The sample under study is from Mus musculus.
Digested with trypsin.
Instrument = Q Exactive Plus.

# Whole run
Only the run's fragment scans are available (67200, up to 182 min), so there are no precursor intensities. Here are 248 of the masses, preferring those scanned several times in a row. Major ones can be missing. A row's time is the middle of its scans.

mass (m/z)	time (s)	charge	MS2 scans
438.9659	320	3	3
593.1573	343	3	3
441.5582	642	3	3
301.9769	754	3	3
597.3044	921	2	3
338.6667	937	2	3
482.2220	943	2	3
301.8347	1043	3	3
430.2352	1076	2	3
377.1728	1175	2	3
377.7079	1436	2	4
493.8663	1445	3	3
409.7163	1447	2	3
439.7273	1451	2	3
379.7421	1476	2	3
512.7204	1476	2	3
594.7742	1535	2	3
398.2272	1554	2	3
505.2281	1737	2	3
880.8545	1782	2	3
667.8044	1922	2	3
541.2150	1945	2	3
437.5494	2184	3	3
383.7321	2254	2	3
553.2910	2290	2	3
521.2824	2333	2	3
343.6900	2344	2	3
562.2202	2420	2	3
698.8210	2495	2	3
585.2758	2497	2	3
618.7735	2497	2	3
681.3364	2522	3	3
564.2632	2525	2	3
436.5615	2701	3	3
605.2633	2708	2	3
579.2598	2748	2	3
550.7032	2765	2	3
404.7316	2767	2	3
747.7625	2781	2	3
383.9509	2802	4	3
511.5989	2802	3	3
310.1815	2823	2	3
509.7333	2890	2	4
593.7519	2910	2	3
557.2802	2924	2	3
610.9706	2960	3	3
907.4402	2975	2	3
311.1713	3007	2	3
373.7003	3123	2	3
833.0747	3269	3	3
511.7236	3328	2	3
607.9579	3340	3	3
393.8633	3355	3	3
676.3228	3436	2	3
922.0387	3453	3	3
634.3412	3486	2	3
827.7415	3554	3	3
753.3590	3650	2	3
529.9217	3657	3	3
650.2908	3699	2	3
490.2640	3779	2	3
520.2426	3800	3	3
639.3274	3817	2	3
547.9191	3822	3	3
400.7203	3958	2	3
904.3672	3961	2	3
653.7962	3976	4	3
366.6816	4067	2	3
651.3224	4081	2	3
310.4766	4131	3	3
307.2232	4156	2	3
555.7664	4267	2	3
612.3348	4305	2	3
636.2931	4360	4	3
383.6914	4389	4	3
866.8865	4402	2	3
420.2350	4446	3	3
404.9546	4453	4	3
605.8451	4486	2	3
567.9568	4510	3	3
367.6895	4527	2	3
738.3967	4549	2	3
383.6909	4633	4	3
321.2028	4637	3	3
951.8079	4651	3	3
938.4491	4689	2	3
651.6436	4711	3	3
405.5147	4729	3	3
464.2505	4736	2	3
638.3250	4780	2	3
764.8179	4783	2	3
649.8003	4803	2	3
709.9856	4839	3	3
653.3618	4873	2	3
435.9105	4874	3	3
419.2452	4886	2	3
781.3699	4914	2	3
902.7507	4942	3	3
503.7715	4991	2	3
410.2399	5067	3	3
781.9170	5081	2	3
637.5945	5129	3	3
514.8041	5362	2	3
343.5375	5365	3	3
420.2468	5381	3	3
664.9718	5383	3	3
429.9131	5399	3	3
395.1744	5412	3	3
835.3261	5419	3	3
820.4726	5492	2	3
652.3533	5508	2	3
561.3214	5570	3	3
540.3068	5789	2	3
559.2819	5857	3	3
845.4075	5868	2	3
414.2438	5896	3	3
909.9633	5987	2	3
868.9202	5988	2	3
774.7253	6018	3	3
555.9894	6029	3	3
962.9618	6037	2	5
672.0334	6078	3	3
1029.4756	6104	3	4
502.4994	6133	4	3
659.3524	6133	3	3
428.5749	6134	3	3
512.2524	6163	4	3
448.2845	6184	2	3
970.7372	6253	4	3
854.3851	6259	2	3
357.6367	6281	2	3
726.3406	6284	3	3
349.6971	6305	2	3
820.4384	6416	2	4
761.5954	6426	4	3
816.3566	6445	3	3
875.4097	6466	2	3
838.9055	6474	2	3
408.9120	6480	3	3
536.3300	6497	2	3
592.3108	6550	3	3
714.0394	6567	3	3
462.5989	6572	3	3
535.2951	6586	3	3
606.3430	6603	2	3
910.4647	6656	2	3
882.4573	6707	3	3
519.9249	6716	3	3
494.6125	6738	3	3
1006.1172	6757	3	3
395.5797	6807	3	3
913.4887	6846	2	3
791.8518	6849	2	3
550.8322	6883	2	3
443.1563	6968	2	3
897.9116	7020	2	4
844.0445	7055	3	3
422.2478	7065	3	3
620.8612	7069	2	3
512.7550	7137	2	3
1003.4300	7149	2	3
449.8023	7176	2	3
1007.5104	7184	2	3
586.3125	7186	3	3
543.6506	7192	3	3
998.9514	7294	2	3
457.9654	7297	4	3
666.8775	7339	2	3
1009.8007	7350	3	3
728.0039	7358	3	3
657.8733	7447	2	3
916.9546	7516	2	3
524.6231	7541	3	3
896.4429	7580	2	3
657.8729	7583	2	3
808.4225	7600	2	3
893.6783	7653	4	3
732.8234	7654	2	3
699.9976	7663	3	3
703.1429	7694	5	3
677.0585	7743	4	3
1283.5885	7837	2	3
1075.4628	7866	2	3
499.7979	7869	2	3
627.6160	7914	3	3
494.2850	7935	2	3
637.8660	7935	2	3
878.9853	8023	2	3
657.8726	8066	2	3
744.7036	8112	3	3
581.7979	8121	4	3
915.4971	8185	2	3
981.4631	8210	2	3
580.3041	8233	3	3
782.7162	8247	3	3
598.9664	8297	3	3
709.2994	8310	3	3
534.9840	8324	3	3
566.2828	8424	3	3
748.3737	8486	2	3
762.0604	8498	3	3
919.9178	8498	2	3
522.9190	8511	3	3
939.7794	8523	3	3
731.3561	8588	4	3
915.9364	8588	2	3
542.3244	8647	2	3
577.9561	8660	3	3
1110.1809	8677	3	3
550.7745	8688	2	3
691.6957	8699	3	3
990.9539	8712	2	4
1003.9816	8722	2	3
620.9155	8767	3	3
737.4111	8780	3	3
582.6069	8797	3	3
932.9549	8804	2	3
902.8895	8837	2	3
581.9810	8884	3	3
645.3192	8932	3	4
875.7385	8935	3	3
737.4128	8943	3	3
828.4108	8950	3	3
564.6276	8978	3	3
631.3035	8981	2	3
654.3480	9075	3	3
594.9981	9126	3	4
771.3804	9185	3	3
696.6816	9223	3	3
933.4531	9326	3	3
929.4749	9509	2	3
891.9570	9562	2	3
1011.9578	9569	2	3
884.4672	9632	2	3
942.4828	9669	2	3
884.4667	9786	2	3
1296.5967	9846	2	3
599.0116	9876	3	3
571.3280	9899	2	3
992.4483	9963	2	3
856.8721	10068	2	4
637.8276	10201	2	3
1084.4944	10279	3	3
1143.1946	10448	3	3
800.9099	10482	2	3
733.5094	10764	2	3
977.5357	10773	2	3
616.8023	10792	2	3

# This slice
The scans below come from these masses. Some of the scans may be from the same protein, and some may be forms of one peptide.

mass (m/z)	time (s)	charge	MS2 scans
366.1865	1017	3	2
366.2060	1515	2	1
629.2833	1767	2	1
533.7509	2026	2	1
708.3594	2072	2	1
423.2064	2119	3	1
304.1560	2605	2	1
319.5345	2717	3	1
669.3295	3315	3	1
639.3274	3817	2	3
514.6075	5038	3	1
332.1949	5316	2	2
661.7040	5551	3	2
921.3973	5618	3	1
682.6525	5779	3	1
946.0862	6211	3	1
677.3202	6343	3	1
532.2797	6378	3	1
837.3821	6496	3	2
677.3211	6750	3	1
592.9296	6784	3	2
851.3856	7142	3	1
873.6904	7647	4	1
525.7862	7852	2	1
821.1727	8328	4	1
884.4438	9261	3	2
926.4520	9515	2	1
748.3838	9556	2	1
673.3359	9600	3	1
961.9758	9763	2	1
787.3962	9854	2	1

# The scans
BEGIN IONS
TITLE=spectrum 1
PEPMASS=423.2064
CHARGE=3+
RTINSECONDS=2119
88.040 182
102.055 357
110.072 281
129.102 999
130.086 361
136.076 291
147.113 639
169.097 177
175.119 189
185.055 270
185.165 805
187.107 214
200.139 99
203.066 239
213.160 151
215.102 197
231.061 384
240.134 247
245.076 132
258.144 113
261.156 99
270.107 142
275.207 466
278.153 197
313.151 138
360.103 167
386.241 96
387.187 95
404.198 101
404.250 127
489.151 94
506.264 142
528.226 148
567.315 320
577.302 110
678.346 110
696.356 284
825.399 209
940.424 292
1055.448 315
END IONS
Explained peaks:
y1 +K	147.113
y2 +K	275.207
y3 +E	404.250
y4 +Y	567.315
y5 +E	696.356
y6 +E	825.399
y7 +D	940.424
y8 +D	1055.448
y8^2	528.226
b2 +IV	213.160
y1-H2O	129.102
y1-NH3	130.086
y3-H2O	386.241
y5-H2O	678.346
y6-H2O^2	404.198
a2	185.165
int(VD-CO)	187.107
int(DD-CO)	203.066
int(VD)	215.102
int(DD)	231.061
int(EK-H2O)	240.134
int(DE)	245.076
int(EK)	258.144
int(DDE)	360.103
D immonium	88.040
E immonium	102.055
Y immonium	136.076
Assignment: IVDDEEYEKK
Posterior probability: 0.99

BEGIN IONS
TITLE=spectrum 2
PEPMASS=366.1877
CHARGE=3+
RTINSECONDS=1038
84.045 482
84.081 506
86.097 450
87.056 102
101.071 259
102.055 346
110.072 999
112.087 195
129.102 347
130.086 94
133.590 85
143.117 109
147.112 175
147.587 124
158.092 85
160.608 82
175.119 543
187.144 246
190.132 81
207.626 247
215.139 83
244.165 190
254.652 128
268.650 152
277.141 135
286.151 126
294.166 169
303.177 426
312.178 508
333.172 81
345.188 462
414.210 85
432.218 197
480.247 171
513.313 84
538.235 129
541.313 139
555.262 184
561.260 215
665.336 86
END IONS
Explained peaks:
y1 +R	175.119
y2 +Q	303.177
y3 +E	432.218
y4 +E	561.260
y7^2 +RLE	480.247
b2 +HR	294.166
b2^2	147.587
b4^2 +LE	268.650
b5 +E	665.336
b5^2	333.172
y1-NH3	158.092
y2-NH3	286.151
y3-H2O	414.210
b2-NH3	277.141
E-H2O immonium	84.045
L/I immonium	86.097
Q immonium	101.071
E immonium	102.055
H immonium	110.072
R-NH3 immonium	112.087
Assignment: HRLEEEQR
Posterior probability: 0.99

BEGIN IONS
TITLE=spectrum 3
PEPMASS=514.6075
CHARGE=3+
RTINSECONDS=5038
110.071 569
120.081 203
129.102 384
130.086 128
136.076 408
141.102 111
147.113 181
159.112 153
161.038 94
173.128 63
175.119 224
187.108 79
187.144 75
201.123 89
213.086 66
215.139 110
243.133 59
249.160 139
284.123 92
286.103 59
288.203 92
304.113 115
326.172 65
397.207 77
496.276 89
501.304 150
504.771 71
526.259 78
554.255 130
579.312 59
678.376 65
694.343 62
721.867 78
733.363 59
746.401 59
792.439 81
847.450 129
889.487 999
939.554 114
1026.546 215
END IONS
Explained peaks:
y1 +R	175.119
y2 +I	288.203
y6	792.439
y7 +P	889.487
y8 +H	1026.546
y12^2	721.867
b2 +VS	187.108
b3-H2O	284.123
a2	159.112
int(TI-CO)	187.144
int(TI)	215.139
int(SDT-H2O)	286.103
int(SDT)	304.113
H immonium	110.071
Y immonium	136.076
Assignment: VSDTIHPNNYLIR
Posterior probability: 0.99

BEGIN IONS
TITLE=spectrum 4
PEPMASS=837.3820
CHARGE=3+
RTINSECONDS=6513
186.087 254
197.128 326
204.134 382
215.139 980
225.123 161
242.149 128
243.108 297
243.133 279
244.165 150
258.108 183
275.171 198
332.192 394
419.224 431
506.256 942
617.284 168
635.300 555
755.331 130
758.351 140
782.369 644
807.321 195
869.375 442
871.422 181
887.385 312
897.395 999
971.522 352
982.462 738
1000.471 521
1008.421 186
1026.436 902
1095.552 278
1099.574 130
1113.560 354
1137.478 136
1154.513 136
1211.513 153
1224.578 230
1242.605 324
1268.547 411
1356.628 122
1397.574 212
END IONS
Explained peaks:
y2 +GK	204.134
y3 +A	275.171
y4 +G	332.192
y5 +S	419.224
y6 +S	506.256
y7 +E	635.300
y8 +F	782.369
y9 +D	897.395
y10 +E	1026.436
y12 +GQ	1211.513
y13 +G	1268.547
y14 +E	1397.574
b2 +EI	243.133
b7	887.385
b8 +L	1000.471
b9 +L	1113.560
b10 +E	1242.605
b12 +GG	1356.628
y7-H2O	617.284
y10-H2O	1008.421
y11-NH3	1137.478
b2-H2O	225.123
b6-H2O	755.331
b7-H2O	869.375
b8-H2O	982.462
b9-H2O	1095.552
b10-H2O	1224.578
a2	215.139
int(GQ)	186.087
int(GGQ)	243.108
int(QE)	258.108
Assignment: EIETYHNLLEGGQEDFESSGAGK
Posterior probability: 0.99

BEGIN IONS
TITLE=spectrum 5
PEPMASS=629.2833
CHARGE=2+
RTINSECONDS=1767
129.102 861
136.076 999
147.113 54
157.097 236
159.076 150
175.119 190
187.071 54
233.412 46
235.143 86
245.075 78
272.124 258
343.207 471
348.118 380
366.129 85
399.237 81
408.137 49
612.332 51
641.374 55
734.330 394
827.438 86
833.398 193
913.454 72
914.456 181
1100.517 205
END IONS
Explained peaks: no ion series assigned
Assignment: unknown

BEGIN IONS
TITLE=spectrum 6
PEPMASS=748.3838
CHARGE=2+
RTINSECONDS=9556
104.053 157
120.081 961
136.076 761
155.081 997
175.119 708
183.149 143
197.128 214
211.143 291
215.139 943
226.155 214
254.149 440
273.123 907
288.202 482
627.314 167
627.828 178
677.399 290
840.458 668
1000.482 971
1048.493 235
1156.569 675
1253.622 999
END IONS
Explained peaks:
y1 +R	175.119
y2 +L	288.202
y5 +FLE	677.399
y6 +Y	840.458
y7 +C(+57.02)	1000.482
y9 +GV	1156.569
y10 +P	1253.622
y10^2	627.314
a2	215.139
int(PG)	155.081
int(IP-CO)	183.149
int(IP)	211.143
int(PGV)	254.149
F immonium	120.081
Y immonium	136.076
Assignment: EIPGVC(+57.02)YFLELR
Posterior probability: 0.99

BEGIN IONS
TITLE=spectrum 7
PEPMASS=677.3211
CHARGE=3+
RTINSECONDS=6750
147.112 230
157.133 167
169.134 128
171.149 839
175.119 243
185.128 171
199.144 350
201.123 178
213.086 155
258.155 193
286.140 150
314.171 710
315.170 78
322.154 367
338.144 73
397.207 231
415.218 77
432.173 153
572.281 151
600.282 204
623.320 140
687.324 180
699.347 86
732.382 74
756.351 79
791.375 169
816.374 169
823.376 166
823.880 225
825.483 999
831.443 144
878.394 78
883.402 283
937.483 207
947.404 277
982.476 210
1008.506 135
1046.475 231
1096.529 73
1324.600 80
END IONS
Explained peaks:
y1 +R	175.119
y2 +M(+15.99)	322.154
y5 +HLD	687.324
y7 +ME	947.404
y8 +V	1046.475
y15^2	823.376
b2 +VV	199.144
b3 +D	314.171
y2-CH4SO	258.155
y7-CH4SO	883.402
y8-CH4SO	982.476
y15-CH4SO^2	791.375
a2	171.149
int(VDA)	286.140
y15^2 isotope	823.880
Assignment: VVDAPGGGSMLVMEHLDM(+15.99)R
Posterior probability: 0.99

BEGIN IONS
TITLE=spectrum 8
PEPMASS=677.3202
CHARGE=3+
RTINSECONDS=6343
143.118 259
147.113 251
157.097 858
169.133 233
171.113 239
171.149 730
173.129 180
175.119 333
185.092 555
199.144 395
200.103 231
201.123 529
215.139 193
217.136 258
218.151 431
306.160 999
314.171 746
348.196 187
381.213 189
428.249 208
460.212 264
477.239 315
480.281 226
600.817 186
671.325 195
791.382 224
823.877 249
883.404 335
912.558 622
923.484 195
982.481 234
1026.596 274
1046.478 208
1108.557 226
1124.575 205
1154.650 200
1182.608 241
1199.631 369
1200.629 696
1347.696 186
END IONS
The same precursor as scan 7, but 7 min earlier. A modification may sit on another residue here, which would move the fragments between the two sites. The peaks in common include scan 7's b2, b3, y1 and y8.
Explained peaks:
y1 +R	175.119
y2 +M	306.160
y5 +HLD	671.325
y8 +VM(+15.99)E	1046.478
b2 +VV	199.144
b3 +D	314.171
y7-CH4SO	883.404
y8-CH4SO	982.481
a2	171.149
Assignment: VVDAPGGGSMLVM(+15.99)EHLDMR
Posterior probability: 0.90

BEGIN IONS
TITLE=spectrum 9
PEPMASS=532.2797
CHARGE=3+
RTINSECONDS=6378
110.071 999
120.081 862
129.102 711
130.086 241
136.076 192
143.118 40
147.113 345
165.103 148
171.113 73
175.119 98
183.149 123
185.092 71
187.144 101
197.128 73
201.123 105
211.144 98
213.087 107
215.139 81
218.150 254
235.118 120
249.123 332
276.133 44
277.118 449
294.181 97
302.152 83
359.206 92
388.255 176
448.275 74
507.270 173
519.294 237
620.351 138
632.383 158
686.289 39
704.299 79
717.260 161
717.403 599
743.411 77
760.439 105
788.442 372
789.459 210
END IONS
Explained peaks:
y1 +K	147.113
y2 +A	218.150
y4 +GI	388.255
y5 +M	519.294
y6 +L	632.383
y7 +Q	760.439
b2 +HP	235.118
y1-H2O	129.102
y1-NH3	130.086
y2-NH3	201.123
y7-NH3	743.411
int(LMG)	302.152
H immonium	110.071
Assignment: HPDKDLEQLMGIAK
Posterior probability: 0.99

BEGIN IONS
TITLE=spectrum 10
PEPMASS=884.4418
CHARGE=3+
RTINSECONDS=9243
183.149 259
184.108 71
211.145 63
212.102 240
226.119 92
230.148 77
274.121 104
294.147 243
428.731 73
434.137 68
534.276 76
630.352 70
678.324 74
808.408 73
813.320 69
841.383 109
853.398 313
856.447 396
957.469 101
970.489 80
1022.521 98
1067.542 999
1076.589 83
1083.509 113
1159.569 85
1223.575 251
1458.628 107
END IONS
Explained peaks:
y5	630.352
y7 +PE	856.447
y7^2	428.731
y8 +N	970.489
y9 +P	1067.542
y9^2	534.276
b6	678.324
b7 +Y	841.383
b9 +LE	1083.509
int(PL-CO)	183.149
int(PN-CO)	184.108
int(PL)	211.145
int(PN)	212.102
Assignment: DSHPLQYLEFSGPIPNPEELNVR
Posterior probability: 0.90

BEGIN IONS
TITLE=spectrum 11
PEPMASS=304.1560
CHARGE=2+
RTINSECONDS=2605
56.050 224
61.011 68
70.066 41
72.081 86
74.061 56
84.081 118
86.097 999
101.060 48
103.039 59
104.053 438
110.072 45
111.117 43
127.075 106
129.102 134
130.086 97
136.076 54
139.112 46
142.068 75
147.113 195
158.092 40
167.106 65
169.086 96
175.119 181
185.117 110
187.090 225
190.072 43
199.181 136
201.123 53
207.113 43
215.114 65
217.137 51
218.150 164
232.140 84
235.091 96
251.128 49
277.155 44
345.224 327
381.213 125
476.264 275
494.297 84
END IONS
Explained peaks: no ion series assigned
Assignment: unassigned

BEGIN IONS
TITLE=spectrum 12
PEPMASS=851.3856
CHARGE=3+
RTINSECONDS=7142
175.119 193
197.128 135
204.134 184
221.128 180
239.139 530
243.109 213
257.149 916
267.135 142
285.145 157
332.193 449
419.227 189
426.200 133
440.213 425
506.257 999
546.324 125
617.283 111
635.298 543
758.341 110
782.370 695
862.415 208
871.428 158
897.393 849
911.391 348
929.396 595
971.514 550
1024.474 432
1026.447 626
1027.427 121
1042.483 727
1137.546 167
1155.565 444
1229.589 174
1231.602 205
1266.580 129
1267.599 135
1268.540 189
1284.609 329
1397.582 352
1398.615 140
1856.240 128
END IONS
Explained peaks: no ion series assigned
Assignment: unknown

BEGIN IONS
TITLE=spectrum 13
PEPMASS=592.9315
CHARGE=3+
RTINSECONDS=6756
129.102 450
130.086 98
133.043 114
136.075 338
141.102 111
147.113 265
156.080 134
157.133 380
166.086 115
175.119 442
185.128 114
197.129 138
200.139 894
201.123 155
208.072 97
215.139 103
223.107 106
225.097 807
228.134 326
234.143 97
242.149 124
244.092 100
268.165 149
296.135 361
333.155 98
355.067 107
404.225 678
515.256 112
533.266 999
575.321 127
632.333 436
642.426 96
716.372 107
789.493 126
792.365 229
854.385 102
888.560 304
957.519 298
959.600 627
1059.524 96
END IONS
Explained peaks: no ion series assigned
Assignment: no confident match

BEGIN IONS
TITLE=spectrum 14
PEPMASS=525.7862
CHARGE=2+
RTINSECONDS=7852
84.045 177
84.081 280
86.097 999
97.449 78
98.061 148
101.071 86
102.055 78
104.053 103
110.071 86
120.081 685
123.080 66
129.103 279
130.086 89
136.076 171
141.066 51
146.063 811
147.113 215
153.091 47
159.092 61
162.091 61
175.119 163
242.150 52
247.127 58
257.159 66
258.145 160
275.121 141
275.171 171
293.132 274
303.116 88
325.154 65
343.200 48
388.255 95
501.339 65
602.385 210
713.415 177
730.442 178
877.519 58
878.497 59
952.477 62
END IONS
Explained peaks:
y1 +K	147.113
y2 +Q	275.171
y3 +I	388.255
y4 +L	501.339
y5 +T	602.385
y6 +Q	730.442
y7 +F	877.519
y1-H2O	129.103
y1-NH3	130.086
y2-H2O	257.159
y2-NH3	258.145
y6-NH3	713.415
b2-H2O	303.116
a1	146.063
a2	293.132
int(IQ)	242.150
int(QTL)	343.200
Q-NH3 immonium	84.045
K-NH3 immonium	84.081
L/I immonium	86.097
Q immonium	101.071
M immonium	104.053
F immonium	120.081
Assignment: (+42.01)-MFQTLIQK
Posterior probability: 0.99

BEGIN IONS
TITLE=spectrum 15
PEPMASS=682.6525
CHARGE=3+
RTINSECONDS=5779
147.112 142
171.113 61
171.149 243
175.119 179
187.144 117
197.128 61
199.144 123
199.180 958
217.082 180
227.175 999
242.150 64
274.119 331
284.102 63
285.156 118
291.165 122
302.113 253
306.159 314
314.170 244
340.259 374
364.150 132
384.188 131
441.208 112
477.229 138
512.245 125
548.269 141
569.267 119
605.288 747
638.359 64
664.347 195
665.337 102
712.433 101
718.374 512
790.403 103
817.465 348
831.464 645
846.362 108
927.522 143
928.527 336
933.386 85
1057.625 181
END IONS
Against scan 7, this peptide measures about 15.99 Da heavier. Recurring here: that scan's b2, b3 and y1.
Explained peaks:
y1 +R	175.119
y2 +M	306.159
b2 +VV	199.144
b3 +D	314.170
a2	171.149
Assignment: VVDAPGGGSM(+15.99)LVM(+15.99)EHLDMR
Posterior probability: 0.60

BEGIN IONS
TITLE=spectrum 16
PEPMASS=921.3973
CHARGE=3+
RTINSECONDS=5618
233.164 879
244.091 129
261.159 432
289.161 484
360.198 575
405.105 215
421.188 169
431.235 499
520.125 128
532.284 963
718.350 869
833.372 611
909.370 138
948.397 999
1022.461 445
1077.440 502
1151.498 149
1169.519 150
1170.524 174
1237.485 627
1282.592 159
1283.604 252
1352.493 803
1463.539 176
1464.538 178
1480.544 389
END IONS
Explained peaks:
y3 +GGR	289.161
y4 +A	360.198
y5 +A	431.235
y6 +T	532.284
y8 +GE	718.350
y9 +D	833.372
y10 +D	948.397
y11 +E	1077.440
y12 +C(+57.02)	1237.485
y13 +D	1352.493
y14 +Q	1480.544
b2 +IF	261.159
b3 +C(+57.02)	421.188
b8	1022.461
b9 +F	1169.519
b10 +L	1282.592
y14-NH3	1463.539
b9-H2O	1151.498
a2	233.164
int(QD)	244.091
int(C(+57.02)ED)	405.105
b9 isotope	1170.524
y14-NH3 isotope	1464.538
Assignment: IFC(+57.02)EDKQTFLQDC(+57.02)EDDGETAAGGR
Posterior probability: 0.99

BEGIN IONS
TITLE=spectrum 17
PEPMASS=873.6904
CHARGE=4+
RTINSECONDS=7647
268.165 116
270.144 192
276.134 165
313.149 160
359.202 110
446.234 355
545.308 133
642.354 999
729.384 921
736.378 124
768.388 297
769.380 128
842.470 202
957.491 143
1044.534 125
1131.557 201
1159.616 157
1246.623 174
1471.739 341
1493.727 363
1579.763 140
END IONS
Explained peaks:
y3 +PSR	359.202
y4 +S	446.234
y5 +V	545.308
y6 +P	642.354
y7 +S	729.384
y8 +I	842.470
y9 +D	957.491
y10 +S	1044.534
y11 +S	1131.557
y15	1579.763
int(PGL)	268.165
int(TAP)	270.144
Assignment: SSPGLYTAPVQDSLQPTAVSPTYSSDISPVSPSR
Posterior probability: 0.90

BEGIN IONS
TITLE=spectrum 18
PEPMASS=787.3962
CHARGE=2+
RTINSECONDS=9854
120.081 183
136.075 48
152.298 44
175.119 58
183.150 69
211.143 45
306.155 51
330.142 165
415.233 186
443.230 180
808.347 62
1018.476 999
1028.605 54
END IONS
Explained peaks:
y1 +R	175.119
y2 +M	306.155
y7	808.347
y9 +PI	1018.476
b3 +(-17.03)-QAF	330.142
b4 +L	443.230
a4	415.233
int(LP-CO)	183.150
int(LP)	211.143
F immonium	120.081
Assignment: (-17.03)-QAFLLPIC(+57.02)EAAAMR
Posterior probability: 0.90

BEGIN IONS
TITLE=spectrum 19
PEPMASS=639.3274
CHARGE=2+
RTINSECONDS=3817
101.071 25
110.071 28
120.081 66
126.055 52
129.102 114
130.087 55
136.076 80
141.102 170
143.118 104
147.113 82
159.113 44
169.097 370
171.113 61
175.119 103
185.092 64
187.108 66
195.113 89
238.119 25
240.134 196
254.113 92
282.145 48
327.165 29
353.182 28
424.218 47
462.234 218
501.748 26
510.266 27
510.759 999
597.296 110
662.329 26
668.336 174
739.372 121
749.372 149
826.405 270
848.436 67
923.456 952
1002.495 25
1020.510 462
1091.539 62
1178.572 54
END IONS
Explained peaks:
y1 +R	175.119
y4 +TFS	510.266
y5 +S	597.296
y6 +A	668.336
y7 +A	739.372
y8 +S	826.405
y9 +P	923.456
y9^2	462.234
y10 +P	1020.510
y10^2	510.759
y11 +A	1091.539
y12 +S	1178.572
b2 +VS	187.108
y10-H2O	1002.495
y10-H2O^2	501.748
b2-H2O	169.097
b3-H2O	240.134
a2	159.113
int(PS)	185.092
int(PP)	195.113
int(PPS)	282.145
int(PSAA)	327.165
int(SAPP)	353.182
int(PPSAA)	424.218
F immonium	120.081
Assignment: VSAPPSAASTFSR
Posterior probability: 0.99

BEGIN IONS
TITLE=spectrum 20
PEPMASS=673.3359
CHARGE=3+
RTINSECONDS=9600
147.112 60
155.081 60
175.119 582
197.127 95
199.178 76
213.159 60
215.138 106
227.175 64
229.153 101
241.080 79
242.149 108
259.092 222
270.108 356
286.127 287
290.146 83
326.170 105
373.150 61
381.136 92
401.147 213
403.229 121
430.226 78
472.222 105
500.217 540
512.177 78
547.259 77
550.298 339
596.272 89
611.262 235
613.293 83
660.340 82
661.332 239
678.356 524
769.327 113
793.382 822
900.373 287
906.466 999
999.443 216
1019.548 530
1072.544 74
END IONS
Explained peaks:
y1 +R	175.119
y2 +D	290.146
y3 +I	403.229
y4 +F	550.298
y5 +Q	678.356
y6 +D	793.382
y7 +I	906.466
y8 +I	1019.548
b2 +EE	259.092
b8	900.373
b9 +V	999.443
y5-H2O	660.340
y5-NH3	661.332
b2-H2O	241.080
int(PG)	155.081
int(II-CO)	199.178
int(VI)	213.159
int(II)	227.175
int(IQ)	242.149
int(PGD)	270.108
int(PGDM)	401.147
int(PGDMV)	500.217
Assignment: EEIQPGDMVIIDQFIDR
Posterior probability: 0.99

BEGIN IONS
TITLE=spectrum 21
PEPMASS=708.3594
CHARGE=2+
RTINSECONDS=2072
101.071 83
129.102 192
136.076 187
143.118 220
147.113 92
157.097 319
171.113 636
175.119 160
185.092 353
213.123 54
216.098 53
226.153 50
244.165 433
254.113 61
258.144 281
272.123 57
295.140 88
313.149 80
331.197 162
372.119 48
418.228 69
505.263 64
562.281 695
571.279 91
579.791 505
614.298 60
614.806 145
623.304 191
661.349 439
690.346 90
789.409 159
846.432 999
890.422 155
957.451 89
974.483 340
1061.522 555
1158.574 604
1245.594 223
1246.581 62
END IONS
Explained peaks:
y1 +K	147.113
y2 +P	244.165
y3 +S	331.197
y4 +S	418.228
y5 +S	505.263
y6 +G	562.281
y7 +V	661.349
y8 +Q	789.409
y9 +G	846.432
y10 +Q	974.483
y11 +S	1061.522
y12 +P	1158.574
y12^2	579.791
y13 +S	1245.594
y13^2	623.304
b2 +VA	171.113
b3 +S	258.144
y1-H2O	129.102
y2-H2O	226.153
y12-NH3^2	571.279
y13-H2O^2	614.298
a2	143.118
int(VG)	157.097
int(SP)	185.092
int(SQ)	216.098
int(SPS-H2O)	254.113
int(SPS)	272.123
int(PSQ-H2O)	295.140
int(PSQ)	313.149
Q immonium	101.071
Assignment: VASPSQGQVGSSSPK
Posterior probability: 0.99

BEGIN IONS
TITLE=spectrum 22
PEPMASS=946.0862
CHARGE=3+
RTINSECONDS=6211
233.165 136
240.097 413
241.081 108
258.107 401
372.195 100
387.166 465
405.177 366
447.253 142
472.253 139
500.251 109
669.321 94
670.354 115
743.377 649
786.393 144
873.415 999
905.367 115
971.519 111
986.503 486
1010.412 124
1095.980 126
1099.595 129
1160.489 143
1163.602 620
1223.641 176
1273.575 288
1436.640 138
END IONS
Explained peaks:
y6	743.377
y6^2	372.195
y18^2	1010.412
b2 +EQ	258.107
b3 +F	405.177
y5-NH3	669.321
b2-H2O	240.097
b2-NH3	241.081
b3-H2O	387.166
b4-H2O	500.251
Assignment: EQFIEAVTVSAGDEEEDEDGPREER
Posterior probability: 0.60

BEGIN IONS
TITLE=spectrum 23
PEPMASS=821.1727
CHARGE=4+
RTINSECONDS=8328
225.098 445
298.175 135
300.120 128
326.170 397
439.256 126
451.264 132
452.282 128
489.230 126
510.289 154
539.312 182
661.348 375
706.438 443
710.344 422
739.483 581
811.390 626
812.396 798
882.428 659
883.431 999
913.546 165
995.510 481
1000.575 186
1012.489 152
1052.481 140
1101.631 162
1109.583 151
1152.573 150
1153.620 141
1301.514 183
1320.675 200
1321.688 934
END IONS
Explained peaks:
y7	739.483
y9 +SS	913.546
y10 +S	1000.575
y11 +T	1101.631
b2 +SH	225.098
b7	710.344
b8 +T	811.390
int(PSL)	298.175
Assignment: SHPSLSTTNQQMSPIIQSVGSTSSSPALLGIR
Posterior probability: 0.60

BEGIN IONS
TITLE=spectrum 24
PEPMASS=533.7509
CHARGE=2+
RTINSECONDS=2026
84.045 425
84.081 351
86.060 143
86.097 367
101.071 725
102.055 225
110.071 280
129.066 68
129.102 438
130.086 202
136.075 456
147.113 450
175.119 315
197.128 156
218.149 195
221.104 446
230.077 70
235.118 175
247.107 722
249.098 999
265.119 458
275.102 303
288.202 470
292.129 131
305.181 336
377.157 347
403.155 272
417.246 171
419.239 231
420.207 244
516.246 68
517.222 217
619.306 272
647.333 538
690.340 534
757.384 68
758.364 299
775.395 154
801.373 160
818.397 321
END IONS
Explained peaks:
y1 +R	175.119
y2 +I	288.202
y3 +E	417.246
y5 +SD	619.306
y6 +A	690.340
y7 +Q	818.397
b2 +(-17.03)-QH	249.098
b3 +Q	377.157
y7-NH3	801.373
a1	84.045
a2	221.104
L/I immonium	86.097
Q immonium	101.071
E immonium	102.055
H immonium	110.071
Assignment: (-17.03)-QHQASDEIR
Posterior probability: 0.99

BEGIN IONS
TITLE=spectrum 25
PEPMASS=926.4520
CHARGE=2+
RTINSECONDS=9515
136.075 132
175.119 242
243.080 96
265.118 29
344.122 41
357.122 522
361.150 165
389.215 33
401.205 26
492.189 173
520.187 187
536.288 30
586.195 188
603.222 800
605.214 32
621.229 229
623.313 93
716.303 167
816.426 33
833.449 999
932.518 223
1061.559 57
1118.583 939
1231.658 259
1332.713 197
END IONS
Explained peaks:
y1 +R	175.119
y3 +VD	389.215
y5 +SF	623.313
y7 +PI	833.449
y8 +V	932.518
y9 +E	1061.559
y10 +G	1118.583
y11 +I	1231.658
y12 +T	1332.713
b2 +(-17.03)-QM	243.080
b3 +N	357.122
b4 +Y	520.187
b5 +T	621.229
y7-NH3	816.426
b5-H2O	603.222
b6-H2O	716.303
a4	492.189
int(YT)	265.118
int(TIGE)	401.205
Y immonium	136.075
Assignment: (-17.03)-QMNYTIGEVPISFVDR
Posterior probability: 0.99

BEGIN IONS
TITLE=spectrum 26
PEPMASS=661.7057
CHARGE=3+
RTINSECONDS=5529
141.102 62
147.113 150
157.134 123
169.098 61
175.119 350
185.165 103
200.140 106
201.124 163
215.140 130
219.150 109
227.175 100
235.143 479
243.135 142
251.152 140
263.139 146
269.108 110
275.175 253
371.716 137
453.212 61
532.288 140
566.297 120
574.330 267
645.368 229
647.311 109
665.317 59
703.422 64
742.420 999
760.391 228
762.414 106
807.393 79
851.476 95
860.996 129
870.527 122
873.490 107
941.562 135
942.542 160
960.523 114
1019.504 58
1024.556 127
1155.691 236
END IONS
Explained peaks:
y1 +R	175.119
y5	574.330
y6 +A	645.368
y7 +P	742.420
y7^2	371.716
y8 +K	870.527
y9 +A	941.562
y11 +TL	1155.691
y13^2 +HL	703.422
y16^2 +SEV	860.996
y17^2 +Y	942.542
b2 +VY	263.139
b9-H2O	1024.556
a2	235.143
int(PA-CO)	141.102
int(PA)	169.098
int(AK)	200.140
int(LT)	215.140
int(HL)	251.152
int(SEVH)	453.212
Assignment: VYSEVHLTLAKPASVVNR
Posterior probability: 0.99

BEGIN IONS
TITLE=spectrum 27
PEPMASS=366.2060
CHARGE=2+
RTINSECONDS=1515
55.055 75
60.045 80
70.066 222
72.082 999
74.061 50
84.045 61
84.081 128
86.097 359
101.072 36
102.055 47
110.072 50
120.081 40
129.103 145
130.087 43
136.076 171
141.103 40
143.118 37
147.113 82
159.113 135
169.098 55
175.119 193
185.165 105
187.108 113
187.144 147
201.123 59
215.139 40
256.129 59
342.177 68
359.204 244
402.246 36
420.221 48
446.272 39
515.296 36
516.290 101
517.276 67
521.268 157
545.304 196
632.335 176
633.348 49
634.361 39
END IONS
Explained peaks:
y1 +R	175.119
y3 +PS	359.204
y5 +SV	545.304
y6 +S	632.335
b2 +VS	187.108
y3-NH3	342.177
b2-H2O	169.098
b3-H2O	256.129
a2	159.113
S immonium	60.045
P immonium	70.066
V immonium	72.082
Assignment: VSSVPSR
Posterior probability: 0.95

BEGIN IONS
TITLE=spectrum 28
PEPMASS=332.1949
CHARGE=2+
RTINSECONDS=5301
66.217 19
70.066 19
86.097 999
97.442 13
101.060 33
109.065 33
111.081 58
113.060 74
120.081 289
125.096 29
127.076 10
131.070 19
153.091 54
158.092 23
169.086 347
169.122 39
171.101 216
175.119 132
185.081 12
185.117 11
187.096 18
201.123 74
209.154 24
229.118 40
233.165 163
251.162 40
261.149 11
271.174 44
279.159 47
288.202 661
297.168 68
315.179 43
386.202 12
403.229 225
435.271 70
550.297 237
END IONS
Explained peaks: no ion series assigned
Assignment: no peptide assigned

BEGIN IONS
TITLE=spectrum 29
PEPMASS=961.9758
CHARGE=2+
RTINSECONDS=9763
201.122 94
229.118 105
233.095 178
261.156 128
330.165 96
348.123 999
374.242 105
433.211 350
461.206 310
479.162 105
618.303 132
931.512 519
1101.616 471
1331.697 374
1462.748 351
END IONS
Explained peaks:
y2 +NK	261.156
y3 +I	374.242
y8	931.512
y10 +GI	1101.616
y12 +TE	1331.697
y13 +M	1462.748
b2 +MT	233.095
b3 +D	348.123
b4 +I	461.206
a4	433.211
int(DI-CO)	201.122
int(DI)	229.118
int(TDI)	330.165
Assignment: MTDIMTEGITIVEDINK
Posterior probability: 0.99

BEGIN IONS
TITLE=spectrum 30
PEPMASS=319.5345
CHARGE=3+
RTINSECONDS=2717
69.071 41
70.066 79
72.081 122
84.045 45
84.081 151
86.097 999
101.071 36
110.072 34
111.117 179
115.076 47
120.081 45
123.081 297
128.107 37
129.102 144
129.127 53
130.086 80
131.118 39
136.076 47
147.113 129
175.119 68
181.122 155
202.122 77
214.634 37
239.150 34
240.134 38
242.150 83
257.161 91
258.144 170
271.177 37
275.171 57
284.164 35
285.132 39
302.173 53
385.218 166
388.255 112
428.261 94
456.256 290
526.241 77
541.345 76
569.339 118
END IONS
Explained peaks:
y1 +K	147.113
y2 +Q	275.171
y3 +I	388.255
b3 +IRD	385.218
b4 +A	456.256
b5 +L	569.339
y1-H2O	129.102
y1-NH3	130.086
y2-H2O	257.161
y2-NH3	258.144
a4	428.261
a5	541.345
int(IQ)	242.150
Q-NH3 immonium	84.045
K-NH3 immonium	84.081
L/I immonium	86.097
Q immonium	101.071
Assignment: IRDALIQK
Posterior probability: 0.99

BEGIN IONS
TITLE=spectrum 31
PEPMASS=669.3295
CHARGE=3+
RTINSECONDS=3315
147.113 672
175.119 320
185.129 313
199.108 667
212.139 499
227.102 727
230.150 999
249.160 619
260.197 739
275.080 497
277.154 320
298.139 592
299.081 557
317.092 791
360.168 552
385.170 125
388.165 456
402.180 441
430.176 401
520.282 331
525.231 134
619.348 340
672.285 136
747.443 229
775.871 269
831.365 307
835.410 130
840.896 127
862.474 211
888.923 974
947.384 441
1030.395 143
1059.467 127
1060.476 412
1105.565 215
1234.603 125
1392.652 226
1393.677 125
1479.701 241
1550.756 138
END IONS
Explained peaks:
y1 +K	147.113
y2 +I	260.197
y4 +ME	520.282
y5 +V	619.348
y6 +K	747.443
y7 +D	862.474
y9 +NE	1105.565
y10 +E	1234.603
y12 +GT	1392.652
y13 +S	1479.701
y14 +A	1550.756
y14^2	775.871
y16^2 +PE	888.923
b2 +TK	230.150
b2-H2O	212.139
int(PEA)	298.139
int(PEAS)	385.170
Assignment: TKPEASGTENEDKVMEIK
Posterior probability: 0.99

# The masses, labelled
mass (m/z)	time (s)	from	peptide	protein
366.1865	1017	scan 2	HRLEEEQR	a variant or close relative of Mink1
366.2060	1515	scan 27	VSSVPSR	Pkp4
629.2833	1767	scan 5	no label	-
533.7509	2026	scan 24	(-17.03)-QHQASDEIR	Sptb
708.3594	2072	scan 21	VASPSQGQVGSSSPK	Pkp4
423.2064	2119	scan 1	IVDDEEYEKK	Slc8a2
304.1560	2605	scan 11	no label	-
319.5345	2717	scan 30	IRDALIQK	Impact
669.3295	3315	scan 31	TKPEASGTENEDKVMEIK	Gucy1a2
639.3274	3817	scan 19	VSAPPSAASTFSR	Synpo
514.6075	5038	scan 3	VSDTIHPNNYLIR	Pkp4
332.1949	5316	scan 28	no label	-
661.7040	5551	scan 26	VYSEVHLTLAKPASVVNR	Synpo
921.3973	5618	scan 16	IFC(+57.02)EDKQTFLQDC(+57.02)EDDGETAAGGR	Impact
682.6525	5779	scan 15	VVDAPGGGSM(+15.99)LVM(+15.99)EHLDMR (uncertain)	Fn3krp, if the peptide is right
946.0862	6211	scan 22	EQFIEAVTVSAGDEEEDEDGPREER (uncertain)	Slc8a2, if the peptide is right
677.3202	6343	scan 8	VVDAPGGGSMLVM(+15.99)EHLDMR	Fn3krp
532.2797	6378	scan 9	HPDKDLEQLMGIAK	Slc8a2
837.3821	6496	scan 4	EIETYHNLLEGGQEDFESSGAGK	KRT9 of Homo sapiens (or a close relative), a contaminant
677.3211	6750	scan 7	VVDAPGGGSMLVMEHLDM(+15.99)R	Fn3krp
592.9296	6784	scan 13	no label	-
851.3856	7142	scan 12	no label	-
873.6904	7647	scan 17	SSPGLYTAPVQDSLQPTAVSPTYSSDISPVSPSR	Synpo
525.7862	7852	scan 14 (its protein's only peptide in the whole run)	(+42.01)-MFQTLIQK	Atp5mj (rests on one peptide)
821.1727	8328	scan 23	SHPSLSTTNQQMSPIIQSVGSTSSSPALLGIR (uncertain)	Pkp4, if the peptide is right
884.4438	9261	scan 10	DSHPLQYLEFSGPIPNPEELNVR	Daam2
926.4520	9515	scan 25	(-17.03)-QMNYTIGEVPISFVDR	Dpm1
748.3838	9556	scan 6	EIPGVC(+57.02)YFLELR	Gucy1a2
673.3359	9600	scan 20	EEIQPGDMVIIDQFIDR	Mtap
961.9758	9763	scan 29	MTDIMTEGITIVEDINK	Stxbp1
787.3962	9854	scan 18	(-17.03)-QAFLLPIC(+57.02)EAAAMR	Ralgapa1

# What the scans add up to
- Scans 1 and 9: 2 peptides of Sodium/calcium exchanger 2 (Slc8a2, Q8K596). These scans cover residues 326-339 and 595-604 of its 921 residues. Scan 22 may belong here too.
- Scans 3, 21 and 27: 3 peptides of Plakophilin-4 (Pkp4, Q68FH0). These scans cover residues 105-117, 211-217 and 324-338 of its 1190 residues. Scan 23 may belong here too.
- Scans 6 and 31: 2 peptides of Guanylate cyclase soluble subunit alpha-2 (Gucy1a2, F8VQK3). These scans cover residues 388-405 and 687-698 of its 730 residues.
- Scans 16 and 30: 2 peptides of Protein IMPACT (Impact, O55091). These scans cover residues 109-116 and 223-246 of its 318 residues.
- Scans 17, 19 and 26: 3 peptides of Synaptopodin (Synpo, Q8CC35). These scans cover residues 392-404, 453-470 and 863-896 of its 929 residues.